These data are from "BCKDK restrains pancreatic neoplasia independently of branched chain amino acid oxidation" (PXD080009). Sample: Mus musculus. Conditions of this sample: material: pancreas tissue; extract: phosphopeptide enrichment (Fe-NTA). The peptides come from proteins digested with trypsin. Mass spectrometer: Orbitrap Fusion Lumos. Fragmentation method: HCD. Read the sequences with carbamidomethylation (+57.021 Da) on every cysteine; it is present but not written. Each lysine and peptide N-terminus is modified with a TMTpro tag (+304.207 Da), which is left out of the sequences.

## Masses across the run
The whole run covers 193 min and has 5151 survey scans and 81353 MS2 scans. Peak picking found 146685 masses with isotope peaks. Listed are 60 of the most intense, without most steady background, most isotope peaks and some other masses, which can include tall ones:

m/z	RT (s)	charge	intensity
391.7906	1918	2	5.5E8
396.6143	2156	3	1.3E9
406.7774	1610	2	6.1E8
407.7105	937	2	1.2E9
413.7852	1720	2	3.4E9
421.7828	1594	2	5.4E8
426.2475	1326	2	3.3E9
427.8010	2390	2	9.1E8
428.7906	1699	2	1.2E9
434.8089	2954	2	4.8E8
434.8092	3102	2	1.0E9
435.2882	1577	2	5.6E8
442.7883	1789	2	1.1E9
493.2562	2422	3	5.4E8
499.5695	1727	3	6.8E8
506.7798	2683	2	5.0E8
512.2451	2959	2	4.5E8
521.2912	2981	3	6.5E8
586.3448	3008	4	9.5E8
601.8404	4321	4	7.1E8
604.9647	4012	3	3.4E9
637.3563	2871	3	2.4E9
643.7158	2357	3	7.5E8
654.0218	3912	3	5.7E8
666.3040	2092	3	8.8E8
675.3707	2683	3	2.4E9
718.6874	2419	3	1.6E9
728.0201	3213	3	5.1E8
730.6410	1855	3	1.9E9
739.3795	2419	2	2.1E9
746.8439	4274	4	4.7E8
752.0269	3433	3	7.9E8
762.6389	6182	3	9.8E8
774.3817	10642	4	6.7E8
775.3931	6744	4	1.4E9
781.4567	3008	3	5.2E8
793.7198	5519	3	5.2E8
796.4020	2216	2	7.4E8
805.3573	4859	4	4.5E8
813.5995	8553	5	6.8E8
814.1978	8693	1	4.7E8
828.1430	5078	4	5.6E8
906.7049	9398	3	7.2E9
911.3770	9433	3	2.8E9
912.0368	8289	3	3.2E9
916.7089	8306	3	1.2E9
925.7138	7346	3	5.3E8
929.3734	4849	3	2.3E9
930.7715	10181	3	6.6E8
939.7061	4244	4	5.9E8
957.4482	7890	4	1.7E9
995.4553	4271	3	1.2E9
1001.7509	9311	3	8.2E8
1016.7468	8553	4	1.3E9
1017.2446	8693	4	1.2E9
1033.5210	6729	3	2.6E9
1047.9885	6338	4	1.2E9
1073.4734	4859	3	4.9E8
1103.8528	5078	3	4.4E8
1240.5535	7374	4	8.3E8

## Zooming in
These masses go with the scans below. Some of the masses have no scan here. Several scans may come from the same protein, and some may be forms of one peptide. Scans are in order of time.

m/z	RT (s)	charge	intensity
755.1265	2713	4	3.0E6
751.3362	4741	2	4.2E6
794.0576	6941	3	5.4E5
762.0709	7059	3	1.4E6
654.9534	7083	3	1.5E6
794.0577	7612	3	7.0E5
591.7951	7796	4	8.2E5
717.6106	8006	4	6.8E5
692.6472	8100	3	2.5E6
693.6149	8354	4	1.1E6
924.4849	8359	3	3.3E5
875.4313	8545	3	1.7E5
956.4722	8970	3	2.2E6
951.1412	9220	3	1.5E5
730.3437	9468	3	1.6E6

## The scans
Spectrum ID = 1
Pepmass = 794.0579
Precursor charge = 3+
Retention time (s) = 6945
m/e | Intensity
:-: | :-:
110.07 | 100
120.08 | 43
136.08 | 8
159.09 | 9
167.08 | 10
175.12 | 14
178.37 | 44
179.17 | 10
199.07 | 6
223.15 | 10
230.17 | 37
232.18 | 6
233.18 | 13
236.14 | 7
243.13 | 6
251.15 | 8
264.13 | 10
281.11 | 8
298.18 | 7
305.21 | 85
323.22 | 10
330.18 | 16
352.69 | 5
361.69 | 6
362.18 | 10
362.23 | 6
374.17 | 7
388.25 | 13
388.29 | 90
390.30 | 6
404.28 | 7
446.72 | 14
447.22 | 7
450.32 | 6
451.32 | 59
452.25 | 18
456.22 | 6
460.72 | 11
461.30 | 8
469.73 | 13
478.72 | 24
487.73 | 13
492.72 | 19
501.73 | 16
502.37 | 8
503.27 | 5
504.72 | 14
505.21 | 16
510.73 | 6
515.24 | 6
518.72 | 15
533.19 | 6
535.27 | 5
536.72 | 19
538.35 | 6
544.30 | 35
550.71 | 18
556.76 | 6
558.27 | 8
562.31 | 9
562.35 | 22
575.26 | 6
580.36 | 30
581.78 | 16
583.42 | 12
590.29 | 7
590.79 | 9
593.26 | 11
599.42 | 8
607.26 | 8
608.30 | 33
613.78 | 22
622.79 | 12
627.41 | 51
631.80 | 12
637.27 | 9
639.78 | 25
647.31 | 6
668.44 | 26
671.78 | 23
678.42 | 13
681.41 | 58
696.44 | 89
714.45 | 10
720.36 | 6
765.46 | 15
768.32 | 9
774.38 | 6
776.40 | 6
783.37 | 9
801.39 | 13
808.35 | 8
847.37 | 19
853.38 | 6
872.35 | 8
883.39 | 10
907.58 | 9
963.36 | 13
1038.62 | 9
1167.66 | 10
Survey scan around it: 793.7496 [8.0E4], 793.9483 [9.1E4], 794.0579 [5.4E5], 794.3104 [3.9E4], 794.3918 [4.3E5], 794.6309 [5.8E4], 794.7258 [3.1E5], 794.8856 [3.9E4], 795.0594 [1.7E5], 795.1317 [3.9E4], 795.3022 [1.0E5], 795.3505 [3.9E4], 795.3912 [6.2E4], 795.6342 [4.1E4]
Ions assigned: 110.07 (imm(H)), 305.21 (tag ion), 374.17 (internal-IEM), 451.32 (y1), 452.25 (b1), 501.73 (b6-H3PO4++), 550.71 (b6++), 558.27 (b7-H3PO4++), 562.35 (y2-H2O), 580.36 (y2), 607.26 (b7++), 608.30 (b3-H3PO4), 622.79 (b8-H3PO4++), 637.27 (internal-PCHIE), 671.78 (b8++), 681.41 (y3), 768.32 (internal-PCHIEM), 801.39 (b11-H3PO4++), 907.58 (y5), 963.36 (b5), 1038.62 (y6), 1167.66 (y7)
Potential peptides:
#1 M(+15.99)SS(+79.97)PCHIEMILTEK - 0.80
#2 M(+15.99)S(+79.97)SPCHIEMILTEK - 0.20
The doubt is over which residue is modified.
Source protein: Large ribosomal subunit protein uL22 (Rpl17, Q9CPR4)

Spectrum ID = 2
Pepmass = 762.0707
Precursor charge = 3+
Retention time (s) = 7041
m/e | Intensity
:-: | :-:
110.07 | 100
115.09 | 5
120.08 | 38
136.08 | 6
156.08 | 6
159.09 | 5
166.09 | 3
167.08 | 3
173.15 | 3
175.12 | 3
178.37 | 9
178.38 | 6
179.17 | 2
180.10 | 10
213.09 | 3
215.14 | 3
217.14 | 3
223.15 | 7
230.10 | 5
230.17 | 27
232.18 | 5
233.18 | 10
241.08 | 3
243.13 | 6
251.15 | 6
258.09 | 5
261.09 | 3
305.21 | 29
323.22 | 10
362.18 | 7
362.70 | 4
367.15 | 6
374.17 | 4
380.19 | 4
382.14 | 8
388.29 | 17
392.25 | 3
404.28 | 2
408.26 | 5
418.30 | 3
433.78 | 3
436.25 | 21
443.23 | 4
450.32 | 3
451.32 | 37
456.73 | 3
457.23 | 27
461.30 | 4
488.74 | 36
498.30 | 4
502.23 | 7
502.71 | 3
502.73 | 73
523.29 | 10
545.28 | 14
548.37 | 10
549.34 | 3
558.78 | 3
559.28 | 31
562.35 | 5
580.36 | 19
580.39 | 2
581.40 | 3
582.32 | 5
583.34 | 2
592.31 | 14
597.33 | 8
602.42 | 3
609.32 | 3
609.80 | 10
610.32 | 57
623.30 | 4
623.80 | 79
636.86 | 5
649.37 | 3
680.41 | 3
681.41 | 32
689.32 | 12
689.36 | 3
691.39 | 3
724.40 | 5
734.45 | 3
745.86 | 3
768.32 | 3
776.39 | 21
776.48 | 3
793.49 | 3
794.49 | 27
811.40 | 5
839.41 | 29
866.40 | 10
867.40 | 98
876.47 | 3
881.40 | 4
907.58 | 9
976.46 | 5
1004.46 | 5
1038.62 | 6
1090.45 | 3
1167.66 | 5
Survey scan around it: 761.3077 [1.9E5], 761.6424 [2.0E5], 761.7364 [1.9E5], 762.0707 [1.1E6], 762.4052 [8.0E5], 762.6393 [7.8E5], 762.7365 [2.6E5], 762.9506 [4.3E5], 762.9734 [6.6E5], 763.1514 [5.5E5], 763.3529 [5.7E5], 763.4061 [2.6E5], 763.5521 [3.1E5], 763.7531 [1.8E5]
Ions assigned: 110.07 (imm(H)), 215.14 (internal-LT), 223.15 (internal-HI-CO), 230.10 (internal-PC-CO), 243.13 (internal-IE), 251.15 (internal-HI), 258.09 (internal-PC), 261.09 (internal-EM), 305.21 (tag ion), 362.18 (internal-HIE-H2O), 374.17 (internal-IEM), 380.19 (internal-HIE), 408.26 (a1), 436.25 (b1), 451.32 (y1), 502.73 (b6++), 523.29 (b2), 559.28 (b7++), 562.35 (y2-H2O), 580.36 (y2), 582.32 (a3), 592.31 (b3-H2O), 610.32 (b3), 623.80 (b8++), 681.41 (y3), 689.32 (b9++), 689.36 (b4-H2O), 745.86 (b10++), 768.32 (internal-PCHIEM), 776.48 (y4-H2O), 794.49 (y4), 839.41 (a5), 867.40 (b5), 907.58 (y5), 976.46 (a6), 1004.46 (b6), 1038.62 (y6), 1167.66 (y7)
Potential peptides:
#1 MSSPCHIEMILTEK - 0.99
Source protein: Large ribosomal subunit protein uL22 (Rpl17, Q9CPR4)

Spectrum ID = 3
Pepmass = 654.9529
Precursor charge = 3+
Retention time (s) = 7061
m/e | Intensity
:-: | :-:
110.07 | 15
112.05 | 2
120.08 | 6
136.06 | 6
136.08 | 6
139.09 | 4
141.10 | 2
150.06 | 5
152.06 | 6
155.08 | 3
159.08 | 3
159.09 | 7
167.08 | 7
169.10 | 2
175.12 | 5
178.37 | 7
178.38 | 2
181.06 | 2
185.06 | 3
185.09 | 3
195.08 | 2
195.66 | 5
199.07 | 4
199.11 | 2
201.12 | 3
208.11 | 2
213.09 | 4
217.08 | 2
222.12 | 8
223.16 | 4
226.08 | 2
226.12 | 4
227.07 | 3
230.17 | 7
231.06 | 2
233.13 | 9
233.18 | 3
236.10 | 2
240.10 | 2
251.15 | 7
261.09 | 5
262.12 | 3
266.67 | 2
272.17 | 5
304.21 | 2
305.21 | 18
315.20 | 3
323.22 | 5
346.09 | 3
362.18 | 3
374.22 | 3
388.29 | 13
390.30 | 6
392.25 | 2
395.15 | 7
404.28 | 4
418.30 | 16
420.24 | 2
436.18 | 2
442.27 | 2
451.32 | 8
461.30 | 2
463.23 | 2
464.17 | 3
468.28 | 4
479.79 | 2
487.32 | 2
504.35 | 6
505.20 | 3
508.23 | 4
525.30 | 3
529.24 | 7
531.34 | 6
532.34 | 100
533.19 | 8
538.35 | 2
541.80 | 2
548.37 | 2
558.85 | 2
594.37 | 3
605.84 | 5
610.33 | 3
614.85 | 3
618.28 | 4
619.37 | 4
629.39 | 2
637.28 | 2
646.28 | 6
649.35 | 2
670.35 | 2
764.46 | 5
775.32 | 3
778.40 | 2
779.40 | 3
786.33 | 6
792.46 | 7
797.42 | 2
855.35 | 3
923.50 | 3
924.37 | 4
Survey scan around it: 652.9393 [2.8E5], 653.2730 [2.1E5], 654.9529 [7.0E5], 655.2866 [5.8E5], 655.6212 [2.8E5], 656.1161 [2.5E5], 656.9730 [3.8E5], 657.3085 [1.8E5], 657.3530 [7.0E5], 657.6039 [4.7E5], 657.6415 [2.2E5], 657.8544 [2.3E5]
Ions assigned: 110.07 (imm(H)), 136.08 (imm(Y)), 150.06 (y1), 261.09 (y2-H2O), 305.21 (tag ion), 390.30 (a1), 395.15 (internal-PCH), 418.30 (b1), 504.35 (a2), 508.23 (internal-PCHI), 529.24 (y4), 532.34 (b2), 629.39 (b3), 637.28 (internal-PCHIE), 764.46 (a4), 786.33 (y6), 792.46 (b4), 855.35 (y7-H3PO4), 923.50 (b5)
Potential peptides:
#1 INPYMSS(+79.97)PCHIEM - 0.90
#2 INPYMS(+79.97)SPCHIEM - 0.10
The doubt is over which residue is modified.
Source protein: Large ribosomal subunit protein uL22 (Rpl17, Q9CPR4)

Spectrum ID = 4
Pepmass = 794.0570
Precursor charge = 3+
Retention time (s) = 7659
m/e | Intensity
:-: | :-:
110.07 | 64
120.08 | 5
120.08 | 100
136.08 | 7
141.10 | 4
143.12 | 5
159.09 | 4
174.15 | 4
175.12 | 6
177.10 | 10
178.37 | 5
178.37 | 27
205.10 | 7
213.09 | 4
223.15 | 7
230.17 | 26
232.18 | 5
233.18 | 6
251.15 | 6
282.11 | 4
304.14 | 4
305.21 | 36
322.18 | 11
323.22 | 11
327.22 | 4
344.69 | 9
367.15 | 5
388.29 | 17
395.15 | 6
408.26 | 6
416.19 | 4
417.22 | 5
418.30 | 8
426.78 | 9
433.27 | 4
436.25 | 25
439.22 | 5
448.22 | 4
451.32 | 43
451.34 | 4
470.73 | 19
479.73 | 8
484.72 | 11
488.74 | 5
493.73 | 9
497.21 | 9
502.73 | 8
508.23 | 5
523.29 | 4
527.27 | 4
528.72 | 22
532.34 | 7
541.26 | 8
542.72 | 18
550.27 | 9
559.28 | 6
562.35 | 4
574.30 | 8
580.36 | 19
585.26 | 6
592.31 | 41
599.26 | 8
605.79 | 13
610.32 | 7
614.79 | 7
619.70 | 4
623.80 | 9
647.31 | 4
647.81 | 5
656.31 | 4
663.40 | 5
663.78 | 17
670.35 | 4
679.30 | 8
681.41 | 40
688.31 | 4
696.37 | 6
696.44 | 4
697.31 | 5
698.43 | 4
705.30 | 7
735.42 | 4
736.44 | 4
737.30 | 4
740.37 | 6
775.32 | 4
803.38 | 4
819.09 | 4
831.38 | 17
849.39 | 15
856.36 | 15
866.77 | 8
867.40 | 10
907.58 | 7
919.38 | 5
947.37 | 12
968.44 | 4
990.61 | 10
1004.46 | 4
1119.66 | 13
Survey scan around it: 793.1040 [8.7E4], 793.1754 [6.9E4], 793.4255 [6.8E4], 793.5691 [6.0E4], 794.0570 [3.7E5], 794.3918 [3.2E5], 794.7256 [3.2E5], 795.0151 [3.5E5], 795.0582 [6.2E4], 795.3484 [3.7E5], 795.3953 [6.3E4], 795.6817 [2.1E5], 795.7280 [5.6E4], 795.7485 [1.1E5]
Against scan 2, the neutral mass is about 95.96 Da heavier. Shared peaks include that scan's b1, b2, y1, y2, y3 and y5. Shifted by that mass, divided by the ion's charge: scan 2's b9++ to 737.30.
Ions assigned: 110.07 (imm(H)), 305.21 (tag ion), 395.15 (internal-PCH), 408.26 (a1), 436.25 (b1), 451.32 (y1), 493.73 (b6-H3PO4++), 508.23 (internal-PCHI), 523.29 (b2), 542.72 (b6++), 550.27 (b7-H3PO4++), 562.35 (y2-H2O), 580.36 (y2), 592.31 (b3-H3PO4), 599.26 (b7++), 614.79 (b8-H3PO4++), 663.40 (y3-H2O), 663.78 (b8++), 681.41 (y3), 688.31 (b9-H3PO4++), 737.30 (b9++), 849.39 (b5-H3PO4), 907.58 (y5), 919.38 (a5), 947.37 (b5), 990.61 (y6-CH4SO), 1119.66 (y7-CH4SO)
Potential peptides:
#1 MSS(+79.97)PCHIEM(+15.99)ILTEK - 0.98
Source protein: Large ribosomal subunit protein uL22 (Rpl17, Q9CPR4)

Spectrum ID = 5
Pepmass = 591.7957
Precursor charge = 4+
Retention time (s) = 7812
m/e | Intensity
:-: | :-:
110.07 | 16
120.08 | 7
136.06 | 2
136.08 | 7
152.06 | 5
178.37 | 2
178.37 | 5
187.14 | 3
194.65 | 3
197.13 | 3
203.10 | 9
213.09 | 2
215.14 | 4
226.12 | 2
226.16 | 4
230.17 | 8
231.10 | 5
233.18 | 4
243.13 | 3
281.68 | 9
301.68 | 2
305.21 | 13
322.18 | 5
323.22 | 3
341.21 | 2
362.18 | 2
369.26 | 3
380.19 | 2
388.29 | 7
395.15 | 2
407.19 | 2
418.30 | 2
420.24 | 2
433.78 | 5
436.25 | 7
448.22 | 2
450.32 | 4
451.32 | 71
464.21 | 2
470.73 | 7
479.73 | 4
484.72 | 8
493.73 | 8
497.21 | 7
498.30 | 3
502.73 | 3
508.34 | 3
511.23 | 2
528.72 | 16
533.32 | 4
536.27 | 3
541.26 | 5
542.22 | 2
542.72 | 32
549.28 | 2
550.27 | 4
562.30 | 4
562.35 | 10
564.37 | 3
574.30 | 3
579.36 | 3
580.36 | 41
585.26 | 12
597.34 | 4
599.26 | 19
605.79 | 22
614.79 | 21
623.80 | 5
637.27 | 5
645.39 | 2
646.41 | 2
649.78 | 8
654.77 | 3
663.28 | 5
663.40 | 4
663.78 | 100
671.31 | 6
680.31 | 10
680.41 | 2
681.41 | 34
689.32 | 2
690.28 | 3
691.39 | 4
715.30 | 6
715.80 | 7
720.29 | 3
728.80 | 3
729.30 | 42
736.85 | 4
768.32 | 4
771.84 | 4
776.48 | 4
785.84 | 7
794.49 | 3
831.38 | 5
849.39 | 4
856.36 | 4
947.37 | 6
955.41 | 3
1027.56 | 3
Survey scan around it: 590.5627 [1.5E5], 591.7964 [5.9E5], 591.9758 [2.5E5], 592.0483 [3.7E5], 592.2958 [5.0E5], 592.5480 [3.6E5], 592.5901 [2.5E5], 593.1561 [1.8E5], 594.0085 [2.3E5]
Relative to scan 4, the neutral mass is about 16.00 Da lighter. Recurring here: scan 4's b1, b5, b6++, b7++, b8++, y1, y2 and y3. Shifted by that mass, divided by the ion's charge: that scan's b9++ to 729.30.
Ions assigned: 110.07 (imm(H)), 187.14 (internal-LT-CO), 197.13 (internal-LT-H2O), 203.10 (internal-TE-CO), 213.09 (internal-TE-H2O), 215.14 (internal-LT), 226.16 (y1++), 231.10 (internal-TE), 243.13 (internal-IE), 281.68 (y2-H2O++), 305.21 (tag ion), 341.21 (y3++), 362.18 (internal-HIE-H2O), 380.19 (internal-HIE), 395.15 (internal-PCH), 436.25 (b1), 451.32 (y1), 493.73 (b6-H3PO4++), 511.23 (internal-HIEM), 542.72 (b6++), 550.27 (b7-H3PO4++), 562.35 (y2-H2O), 580.36 (y2), 599.26 (b7++), 614.79 (b8-H3PO4++), 637.27 (internal-PCHIE), 654.77 (b8-H2O++), 663.40 (y3-H2O), 663.78 (b8++), 680.31 (b9-H3PO4++), 681.41 (y3), 690.28 (b3), 720.29 (b9-H2O++), 729.30 (b9++), 736.85 (b10-H3PO4++), 768.32 (internal-PCHIEM), 776.48 (y4-H2O), 785.84 (b10++), 794.49 (y4), 849.39 (b5-H3PO4), 947.37 (b5)
Potential peptides:
#1 MSS(+79.97)PCHIEMILTEK - 0.75
#2 MS(+79.97)SPCHIEMILTEK - 0.25
The doubt is over which residue is modified.
Source protein: Large ribosomal subunit protein uL22 (Rpl17, Q9CPR4)

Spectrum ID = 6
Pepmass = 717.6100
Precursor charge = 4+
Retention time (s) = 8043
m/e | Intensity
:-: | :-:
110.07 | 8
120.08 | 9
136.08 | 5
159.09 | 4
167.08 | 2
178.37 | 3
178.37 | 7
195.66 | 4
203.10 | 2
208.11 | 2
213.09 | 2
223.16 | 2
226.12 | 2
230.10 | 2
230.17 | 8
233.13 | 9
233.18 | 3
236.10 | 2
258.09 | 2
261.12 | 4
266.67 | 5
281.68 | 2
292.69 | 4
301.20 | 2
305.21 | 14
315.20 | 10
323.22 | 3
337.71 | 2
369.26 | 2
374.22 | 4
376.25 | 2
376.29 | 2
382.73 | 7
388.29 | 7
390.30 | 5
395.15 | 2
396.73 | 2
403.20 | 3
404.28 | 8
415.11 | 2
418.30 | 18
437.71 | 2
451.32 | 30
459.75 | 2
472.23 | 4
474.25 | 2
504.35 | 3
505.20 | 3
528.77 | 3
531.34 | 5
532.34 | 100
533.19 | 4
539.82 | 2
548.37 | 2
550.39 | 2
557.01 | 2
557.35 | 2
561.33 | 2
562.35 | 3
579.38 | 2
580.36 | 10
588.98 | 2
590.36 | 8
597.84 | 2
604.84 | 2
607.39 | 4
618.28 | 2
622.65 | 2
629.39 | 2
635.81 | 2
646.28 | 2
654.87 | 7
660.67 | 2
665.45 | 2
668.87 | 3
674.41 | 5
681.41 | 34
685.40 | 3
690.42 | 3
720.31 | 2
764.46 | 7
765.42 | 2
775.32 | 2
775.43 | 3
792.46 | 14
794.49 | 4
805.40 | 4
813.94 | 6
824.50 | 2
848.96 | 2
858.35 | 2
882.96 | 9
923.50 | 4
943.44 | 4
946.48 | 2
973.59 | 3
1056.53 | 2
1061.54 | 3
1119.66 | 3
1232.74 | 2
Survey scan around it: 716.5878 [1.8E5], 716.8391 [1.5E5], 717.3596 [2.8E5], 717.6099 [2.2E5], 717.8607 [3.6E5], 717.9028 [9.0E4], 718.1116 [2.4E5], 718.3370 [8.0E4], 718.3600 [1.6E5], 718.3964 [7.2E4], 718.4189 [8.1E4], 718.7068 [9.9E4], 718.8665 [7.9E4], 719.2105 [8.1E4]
Relative to scan 4, the neutral mass is about 487.26 Da heavier. The peaks in common include that scan's y1, y2 and y3. Shifted by that mass: that scan's b1 to 923.50 (b5 here).
Ions assigned: 110.07 (imm(H)), 136.08 (imm(Y)), 230.10 (internal-PC-CO), 233.13 (internal-PY-CO), 258.09 (internal-PC), 261.12 (internal-PY), 281.68 (y2-H2O++), 305.21 (tag ion), 390.30 (a1), 395.15 (internal-PCH), 418.30 (b1), 451.32 (y1), 504.35 (a2), 532.34 (b2), 562.35 (y2-H2O), 580.36 (y2), 629.39 (b3), 681.41 (y3), 764.46 (a4), 775.43 (b4-NH3), 792.46 (b4), 794.49 (y4), 923.50 (b5), 1119.66 (y7-CH4SO), 1232.74 (y8-CH4SO)
Potential peptides:
#1 INPYMSS(+79.97)PCHIEM(+15.99)ILTEK - 0.75
#2 INPYMS(+79.97)SPCHIEM(+15.99)ILTEK - 0.15
The doubt is over which residue is modified.
Source protein: Large ribosomal subunit protein uL22 (Rpl17, Q9CPR4)

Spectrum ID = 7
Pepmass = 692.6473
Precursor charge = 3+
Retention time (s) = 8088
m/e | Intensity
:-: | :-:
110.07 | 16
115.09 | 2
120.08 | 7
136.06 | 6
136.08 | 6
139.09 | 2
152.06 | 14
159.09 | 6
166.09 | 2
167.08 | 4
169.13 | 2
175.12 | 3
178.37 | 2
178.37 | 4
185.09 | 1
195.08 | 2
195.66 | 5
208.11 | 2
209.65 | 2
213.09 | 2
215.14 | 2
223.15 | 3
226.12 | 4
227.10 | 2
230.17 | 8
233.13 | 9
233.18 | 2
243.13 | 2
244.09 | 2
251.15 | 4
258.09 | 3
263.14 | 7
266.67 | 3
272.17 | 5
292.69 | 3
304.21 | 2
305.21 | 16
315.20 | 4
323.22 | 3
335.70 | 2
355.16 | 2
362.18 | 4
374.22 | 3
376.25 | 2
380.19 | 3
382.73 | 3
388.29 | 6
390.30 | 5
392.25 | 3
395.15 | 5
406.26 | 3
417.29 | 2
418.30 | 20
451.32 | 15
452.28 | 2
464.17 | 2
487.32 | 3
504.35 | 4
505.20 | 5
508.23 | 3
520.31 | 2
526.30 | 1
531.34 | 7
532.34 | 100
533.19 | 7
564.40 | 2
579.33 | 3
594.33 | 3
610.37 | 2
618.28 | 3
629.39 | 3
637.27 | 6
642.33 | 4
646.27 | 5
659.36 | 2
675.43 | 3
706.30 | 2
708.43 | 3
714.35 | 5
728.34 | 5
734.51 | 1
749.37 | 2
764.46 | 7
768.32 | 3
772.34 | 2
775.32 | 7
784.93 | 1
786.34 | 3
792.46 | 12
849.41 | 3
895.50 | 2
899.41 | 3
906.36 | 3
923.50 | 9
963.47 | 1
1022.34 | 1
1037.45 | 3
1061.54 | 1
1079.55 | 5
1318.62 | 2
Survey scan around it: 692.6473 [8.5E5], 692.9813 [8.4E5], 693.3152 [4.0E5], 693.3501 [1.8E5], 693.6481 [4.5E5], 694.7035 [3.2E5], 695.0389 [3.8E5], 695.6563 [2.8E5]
Compared with scan 3, this peptide measures about 113.08 Da heavier. Shared peaks include that scan's b1, b2, b3, b4 and b5. Shifted by that mass: scan 3's y1 to 263.14 (y2 here), y4 to 642.33 (y5 here), y6 to 899.41 (y7 here).
Ions assigned: 110.07 (imm(H)), 136.08 (imm(Y)), 263.14 (y2), 305.21 (tag ion), 362.18 (internal-HIE-H2O), 380.19 (internal-HIE), 390.30 (a1), 395.15 (internal-PCH), 418.30 (b1), 504.35 (a2), 508.23 (internal-PCHI), 532.34 (b2), 629.39 (b3), 637.27 (internal-PCHIE), 642.33 (y5), 764.46 (a4), 768.32 (internal-PCHIEM), 786.34 (b10++), 792.46 (b4), 895.50 (a5), 899.41 (y7), 923.50 (b5), 1079.55 (b7-H3PO4)
Potential peptides:
#1 INPYMSS(+79.97)PCHIEMI - 0.80
#2 INPYMS(+79.97)SPCHIEMI - 0.15
The doubt is over which residue is modified.
Source protein: Large ribosomal subunit protein uL22 (Rpl17, Q9CPR4)

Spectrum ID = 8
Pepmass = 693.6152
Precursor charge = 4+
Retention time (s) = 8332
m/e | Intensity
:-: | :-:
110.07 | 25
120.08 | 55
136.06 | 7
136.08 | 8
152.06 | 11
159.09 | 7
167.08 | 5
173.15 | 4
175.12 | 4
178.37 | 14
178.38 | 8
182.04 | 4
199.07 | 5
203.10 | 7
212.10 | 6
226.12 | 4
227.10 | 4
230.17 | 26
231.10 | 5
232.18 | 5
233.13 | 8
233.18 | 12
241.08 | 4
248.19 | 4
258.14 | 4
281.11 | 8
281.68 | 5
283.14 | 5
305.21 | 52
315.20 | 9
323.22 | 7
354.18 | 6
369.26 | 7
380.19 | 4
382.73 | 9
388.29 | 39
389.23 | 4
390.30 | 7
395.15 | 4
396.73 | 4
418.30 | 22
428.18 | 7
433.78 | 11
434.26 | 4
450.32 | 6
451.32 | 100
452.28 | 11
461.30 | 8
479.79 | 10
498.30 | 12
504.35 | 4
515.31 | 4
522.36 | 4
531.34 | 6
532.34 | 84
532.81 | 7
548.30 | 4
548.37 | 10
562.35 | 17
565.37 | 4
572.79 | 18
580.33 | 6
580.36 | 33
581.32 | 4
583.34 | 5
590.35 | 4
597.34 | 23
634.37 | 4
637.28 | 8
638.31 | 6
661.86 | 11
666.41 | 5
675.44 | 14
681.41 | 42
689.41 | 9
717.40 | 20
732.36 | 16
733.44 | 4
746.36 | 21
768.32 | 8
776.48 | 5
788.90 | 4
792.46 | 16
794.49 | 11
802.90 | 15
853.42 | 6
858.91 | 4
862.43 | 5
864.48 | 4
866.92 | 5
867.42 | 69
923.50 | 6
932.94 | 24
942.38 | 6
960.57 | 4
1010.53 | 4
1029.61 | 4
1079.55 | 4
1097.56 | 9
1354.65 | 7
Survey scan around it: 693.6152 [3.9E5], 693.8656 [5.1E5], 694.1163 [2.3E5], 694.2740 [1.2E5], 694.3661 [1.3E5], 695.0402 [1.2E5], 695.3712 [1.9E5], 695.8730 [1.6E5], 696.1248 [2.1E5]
Against scan 2, this peptide measures about 487.24 Da heavier. Shared peaks include that scan's y1, y2, y3 and y4. Shifted by that mass, divided by the ion's charge: that scan's b1 to 923.50 (b5 here), b2 to 1010.53 (b6 here), b3 to 1097.56 (b7 here), b5 to 1354.65 (b9 here), b6++ to 746.36 (b10++ here).
Ions assigned: 110.07 (imm(H)), 136.08 (imm(Y)), 203.10 (internal-TE-CO), 212.10 (internal-NP), 231.10 (internal-TE), 281.68 (y2-H2O++), 305.21 (tag ion), 380.19 (internal-HIE), 390.30 (a1), 395.15 (internal-PCH), 418.30 (b1), 451.32 (y1), 504.35 (a2), 532.34 (b2), 562.35 (y2-H2O), 580.36 (y2), 637.28 (internal-PCHIE), 681.41 (y3), 746.36 (b10++), 768.32 (internal-PCHIEM), 776.48 (y4-H2O), 792.46 (b4), 794.49 (y4), 802.90 (b11++), 858.91 (b12-NH3++), 867.42 (b12++), 923.50 (b5), 932.94 (b13++), 1010.53 (b6), 1079.55 (b7-H2O), 1097.56 (b7), 1354.65 (b9)
Potential peptides:
#1 INPYMSSPCHIEMILTEK - 0.99
Source protein: Large ribosomal subunit protein uL22 (Rpl17, Q9CPR4)

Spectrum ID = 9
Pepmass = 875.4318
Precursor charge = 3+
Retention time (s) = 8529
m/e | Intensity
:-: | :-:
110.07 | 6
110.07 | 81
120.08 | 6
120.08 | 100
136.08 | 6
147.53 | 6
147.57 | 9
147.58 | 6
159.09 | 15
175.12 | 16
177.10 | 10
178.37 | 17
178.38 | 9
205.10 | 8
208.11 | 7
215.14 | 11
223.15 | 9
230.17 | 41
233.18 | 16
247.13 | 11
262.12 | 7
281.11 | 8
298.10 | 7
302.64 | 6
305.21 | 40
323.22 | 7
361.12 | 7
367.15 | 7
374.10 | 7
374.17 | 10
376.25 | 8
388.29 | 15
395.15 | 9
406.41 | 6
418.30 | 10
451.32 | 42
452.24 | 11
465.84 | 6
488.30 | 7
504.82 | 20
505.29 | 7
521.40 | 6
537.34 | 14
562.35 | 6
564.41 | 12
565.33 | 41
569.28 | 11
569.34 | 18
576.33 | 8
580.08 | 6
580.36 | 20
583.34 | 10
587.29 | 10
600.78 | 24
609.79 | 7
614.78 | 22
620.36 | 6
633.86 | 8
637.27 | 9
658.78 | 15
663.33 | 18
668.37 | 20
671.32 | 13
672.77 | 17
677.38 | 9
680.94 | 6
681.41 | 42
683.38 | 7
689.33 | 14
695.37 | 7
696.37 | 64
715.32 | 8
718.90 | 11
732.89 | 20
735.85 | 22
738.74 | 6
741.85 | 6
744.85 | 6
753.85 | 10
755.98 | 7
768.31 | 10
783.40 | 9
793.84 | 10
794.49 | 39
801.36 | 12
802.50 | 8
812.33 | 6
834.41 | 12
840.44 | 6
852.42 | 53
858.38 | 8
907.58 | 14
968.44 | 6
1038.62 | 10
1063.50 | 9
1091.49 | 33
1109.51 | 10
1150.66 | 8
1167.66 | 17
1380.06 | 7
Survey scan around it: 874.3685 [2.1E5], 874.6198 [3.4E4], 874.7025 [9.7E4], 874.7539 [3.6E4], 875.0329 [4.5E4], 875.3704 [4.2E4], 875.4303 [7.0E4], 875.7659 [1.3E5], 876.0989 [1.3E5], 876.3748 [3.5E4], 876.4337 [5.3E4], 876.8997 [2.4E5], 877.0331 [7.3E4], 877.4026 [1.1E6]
Against scan 8, the neutral mass is about 147.16 Da lighter. Shared peaks include that scan's y1, y2, y3 and y4. Shifted by that mass, divided by the ion's charge: that scan's b10++ to 672.77 (b8++ here), b12++ to 793.84 (b10++ here).
Ions assigned: 110.07 (imm(H)), 136.08 (imm(Y)), 305.21 (tag ion), 374.17 (internal-IEM), 395.15 (internal-PCH), 451.32 (y1), 537.34 (a2), 562.35 (y2-H2O), 565.33 (b2), 580.36 (y2), 637.27 (internal-PCHIE), 668.37 (a3), 672.77 (b8++), 681.41 (y3), 696.37 (b3), 744.85 (b10-H3PO4++), 768.31 (internal-PCHIEM), 783.40 (b4), 793.84 (b10++), 794.49 (y4), 852.42 (b5-H3PO4), 907.58 (y5), 1038.62 (y6), 1109.51 (b7-H3PO4), 1167.66 (y7)
Potential peptides:
#1 PYMSS(+79.97)PCHIEMILTEK - 0.98
Source protein: Large ribosomal subunit protein uL22 (Rpl17, Q9CPR4)

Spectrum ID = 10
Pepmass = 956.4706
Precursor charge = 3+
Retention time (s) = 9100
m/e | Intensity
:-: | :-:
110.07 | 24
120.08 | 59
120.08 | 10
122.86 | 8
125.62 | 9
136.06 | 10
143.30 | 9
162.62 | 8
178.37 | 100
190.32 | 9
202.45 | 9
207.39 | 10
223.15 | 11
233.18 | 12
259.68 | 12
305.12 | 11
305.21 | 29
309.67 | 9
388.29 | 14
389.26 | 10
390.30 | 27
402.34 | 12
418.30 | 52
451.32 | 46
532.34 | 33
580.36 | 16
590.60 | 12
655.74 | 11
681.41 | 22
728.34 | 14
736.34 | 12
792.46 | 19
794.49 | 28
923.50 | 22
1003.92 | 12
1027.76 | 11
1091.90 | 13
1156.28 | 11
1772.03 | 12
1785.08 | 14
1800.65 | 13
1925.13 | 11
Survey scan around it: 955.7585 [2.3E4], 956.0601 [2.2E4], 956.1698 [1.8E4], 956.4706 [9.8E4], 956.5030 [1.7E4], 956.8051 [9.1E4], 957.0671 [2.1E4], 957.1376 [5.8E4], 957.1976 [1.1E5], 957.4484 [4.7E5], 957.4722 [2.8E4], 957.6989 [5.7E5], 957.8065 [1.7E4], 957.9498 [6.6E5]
Compared with scan 4, the neutral mass is about 487.24 Da heavier. Shared peaks include scan 4's y1, y2 and y3. Shifted by that mass: scan 4's b1 to 923.50 (b5 here).
Ions assigned: 110.07 (imm(H)), 305.21 (tag ion), 390.30 (a1), 418.30 (b1), 451.32 (y1), 532.34 (b2), 580.36 (y2), 681.41 (y3), 792.46 (b4), 794.49 (y4), 923.50 (b5)
Potential peptides:
#1 INPYMSS(+79.97)PCHIEM(+15.99)ILTEK - 0.70
#2 INPYMS(+79.97)SPCHIEM(+15.99)ILTEK - 0.20
The doubt is over which residue is modified.
Source protein: Large ribosomal subunit protein uL22 (Rpl17, Q9CPR4)

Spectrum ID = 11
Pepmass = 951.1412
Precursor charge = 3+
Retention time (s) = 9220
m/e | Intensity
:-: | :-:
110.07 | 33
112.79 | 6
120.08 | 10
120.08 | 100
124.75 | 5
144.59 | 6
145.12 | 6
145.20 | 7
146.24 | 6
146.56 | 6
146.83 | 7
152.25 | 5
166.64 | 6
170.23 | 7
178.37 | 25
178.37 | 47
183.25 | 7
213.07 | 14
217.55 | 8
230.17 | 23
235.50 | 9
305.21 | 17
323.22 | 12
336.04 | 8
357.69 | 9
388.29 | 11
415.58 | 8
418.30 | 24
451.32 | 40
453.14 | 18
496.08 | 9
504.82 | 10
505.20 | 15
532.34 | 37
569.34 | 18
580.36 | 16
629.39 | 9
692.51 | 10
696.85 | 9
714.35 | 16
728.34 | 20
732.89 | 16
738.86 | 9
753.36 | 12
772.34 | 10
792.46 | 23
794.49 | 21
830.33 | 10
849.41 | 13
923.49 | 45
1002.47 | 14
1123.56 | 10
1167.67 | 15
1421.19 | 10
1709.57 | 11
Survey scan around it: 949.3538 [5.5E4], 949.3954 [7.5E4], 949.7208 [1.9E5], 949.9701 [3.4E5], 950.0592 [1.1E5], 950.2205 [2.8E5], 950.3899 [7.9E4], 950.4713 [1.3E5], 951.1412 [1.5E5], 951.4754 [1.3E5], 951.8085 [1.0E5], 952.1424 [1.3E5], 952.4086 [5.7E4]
Compared with scan 8, the neutral mass is about 79.97 Da heavier. The peaks in common include that scan's b1, b2, b4, b5, y1, y2 and y4.
Ions assigned: 110.07 (imm(H)), 305.21 (tag ion), 418.30 (b1), 451.32 (y1), 532.34 (b2), 580.36 (y2), 629.39 (b3), 792.46 (b4), 794.49 (y4), 923.49 (b5), 1167.67 (y7)
Potential peptides:
#1 INPYMSS(+79.97)PCHIEMILTEK - 0.90
#2 INPYMS(+79.97)SPCHIEMILTEK - 0.10
The doubt is over which residue is modified.
Source protein: Large ribosomal subunit protein uL22 (Rpl17, Q9CPR4)

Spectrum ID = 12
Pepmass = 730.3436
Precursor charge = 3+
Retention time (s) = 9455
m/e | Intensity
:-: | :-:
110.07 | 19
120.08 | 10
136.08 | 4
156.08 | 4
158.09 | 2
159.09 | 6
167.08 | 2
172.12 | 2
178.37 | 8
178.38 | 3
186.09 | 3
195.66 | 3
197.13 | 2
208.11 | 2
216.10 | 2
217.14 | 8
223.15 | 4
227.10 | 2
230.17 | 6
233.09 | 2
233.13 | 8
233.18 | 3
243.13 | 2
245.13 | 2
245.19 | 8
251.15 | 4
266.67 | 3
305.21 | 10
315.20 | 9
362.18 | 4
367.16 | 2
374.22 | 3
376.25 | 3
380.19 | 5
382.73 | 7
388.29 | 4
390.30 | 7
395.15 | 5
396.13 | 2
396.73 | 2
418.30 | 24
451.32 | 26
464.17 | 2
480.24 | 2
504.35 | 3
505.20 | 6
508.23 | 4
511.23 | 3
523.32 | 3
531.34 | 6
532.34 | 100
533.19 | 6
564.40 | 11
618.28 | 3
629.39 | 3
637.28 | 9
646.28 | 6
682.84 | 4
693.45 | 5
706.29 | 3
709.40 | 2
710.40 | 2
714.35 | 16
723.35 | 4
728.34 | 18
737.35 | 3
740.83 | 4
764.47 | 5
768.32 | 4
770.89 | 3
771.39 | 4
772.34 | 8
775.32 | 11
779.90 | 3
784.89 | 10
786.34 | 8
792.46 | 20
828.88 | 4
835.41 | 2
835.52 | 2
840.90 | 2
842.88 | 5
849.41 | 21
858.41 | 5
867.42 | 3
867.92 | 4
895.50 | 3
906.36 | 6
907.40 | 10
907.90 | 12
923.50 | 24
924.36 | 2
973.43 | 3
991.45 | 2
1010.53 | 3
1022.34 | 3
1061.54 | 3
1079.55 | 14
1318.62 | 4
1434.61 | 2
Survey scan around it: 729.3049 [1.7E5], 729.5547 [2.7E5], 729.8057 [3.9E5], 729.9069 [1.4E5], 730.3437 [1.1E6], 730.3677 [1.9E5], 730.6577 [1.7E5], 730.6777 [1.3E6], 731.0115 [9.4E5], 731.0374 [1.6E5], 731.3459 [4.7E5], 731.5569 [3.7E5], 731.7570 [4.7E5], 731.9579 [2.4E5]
Relative to scan 3, the neutral mass is about 226.17 Da heavier. Recurring here: that scan's b1, b2, b3, b4 and b5.
Ions assigned: 110.07 (imm(H)), 136.08 (imm(Y)), 245.19 (y2), 305.21 (tag ion), 362.18 (internal-HIE-H2O), 380.19 (internal-HIE), 390.30 (a1), 395.15 (internal-PCH), 418.30 (b1), 504.35 (a2), 508.23 (internal-PCHI), 511.23 (internal-HIEM), 532.34 (b2), 629.39 (b3), 637.28 (internal-PCHIE), 737.35 (b10-H3PO4++), 768.32 (internal-PCHIEM), 786.34 (b10++), 792.46 (b4), 842.88 (b11++), 858.41 (b12-H3PO4++), 895.50 (a5), 907.40 (b12++), 907.90 (b12++ M+1), 923.50 (b5), 1010.53 (b6), 1079.55 (b7-H3PO4), 1434.61 (b9)
Potential peptides:
#1 INPYMSS(+79.97)PCHIEMIL - 0.98
Source protein: Large ribosomal subunit protein uL22 (Rpl17, Q9CPR4)

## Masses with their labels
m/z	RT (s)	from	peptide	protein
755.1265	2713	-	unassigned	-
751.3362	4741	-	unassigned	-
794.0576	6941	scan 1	M(+15.99)SS(+79.97)PCHIEMILTEK (site uncertain)	Rpl17
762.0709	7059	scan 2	MSSPCHIEMILTEK	Rpl17
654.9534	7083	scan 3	INPYMSS(+79.97)PCHIEM (site uncertain)	Rpl17
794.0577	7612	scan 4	MSS(+79.97)PCHIEM(+15.99)ILTEK	Rpl17
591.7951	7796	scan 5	MSS(+79.97)PCHIEMILTEK (site uncertain)	Rpl17
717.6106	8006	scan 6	INPYMSS(+79.97)PCHIEM(+15.99)ILTEK (site uncertain)	Rpl17
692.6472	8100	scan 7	INPYMSS(+79.97)PCHIEMI (site uncertain)	Rpl17
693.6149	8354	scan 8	INPYMSSPCHIEMILTEK	Rpl17
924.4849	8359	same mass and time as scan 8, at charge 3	INPYMSSPCHIEMILTEK	Rpl17
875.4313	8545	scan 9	PYMSS(+79.97)PCHIEMILTEK	Rpl17
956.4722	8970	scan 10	INPYMSS(+79.97)PCHIEM(+15.99)ILTEK (site uncertain)	Rpl17
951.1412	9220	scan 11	INPYMSS(+79.97)PCHIEMILTEK (site uncertain)	Rpl17
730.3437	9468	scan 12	INPYMSS(+79.97)PCHIEMIL	Rpl17

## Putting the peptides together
- Scans 1, 2, 3, 4, 5, 6, 7, 8, 9, 10, 11 and 12: 6 peptides of Large ribosomal subunit protein uL22 (Rpl17, Q9CPR4). These scans cover residues 136-153 of its 184 residues.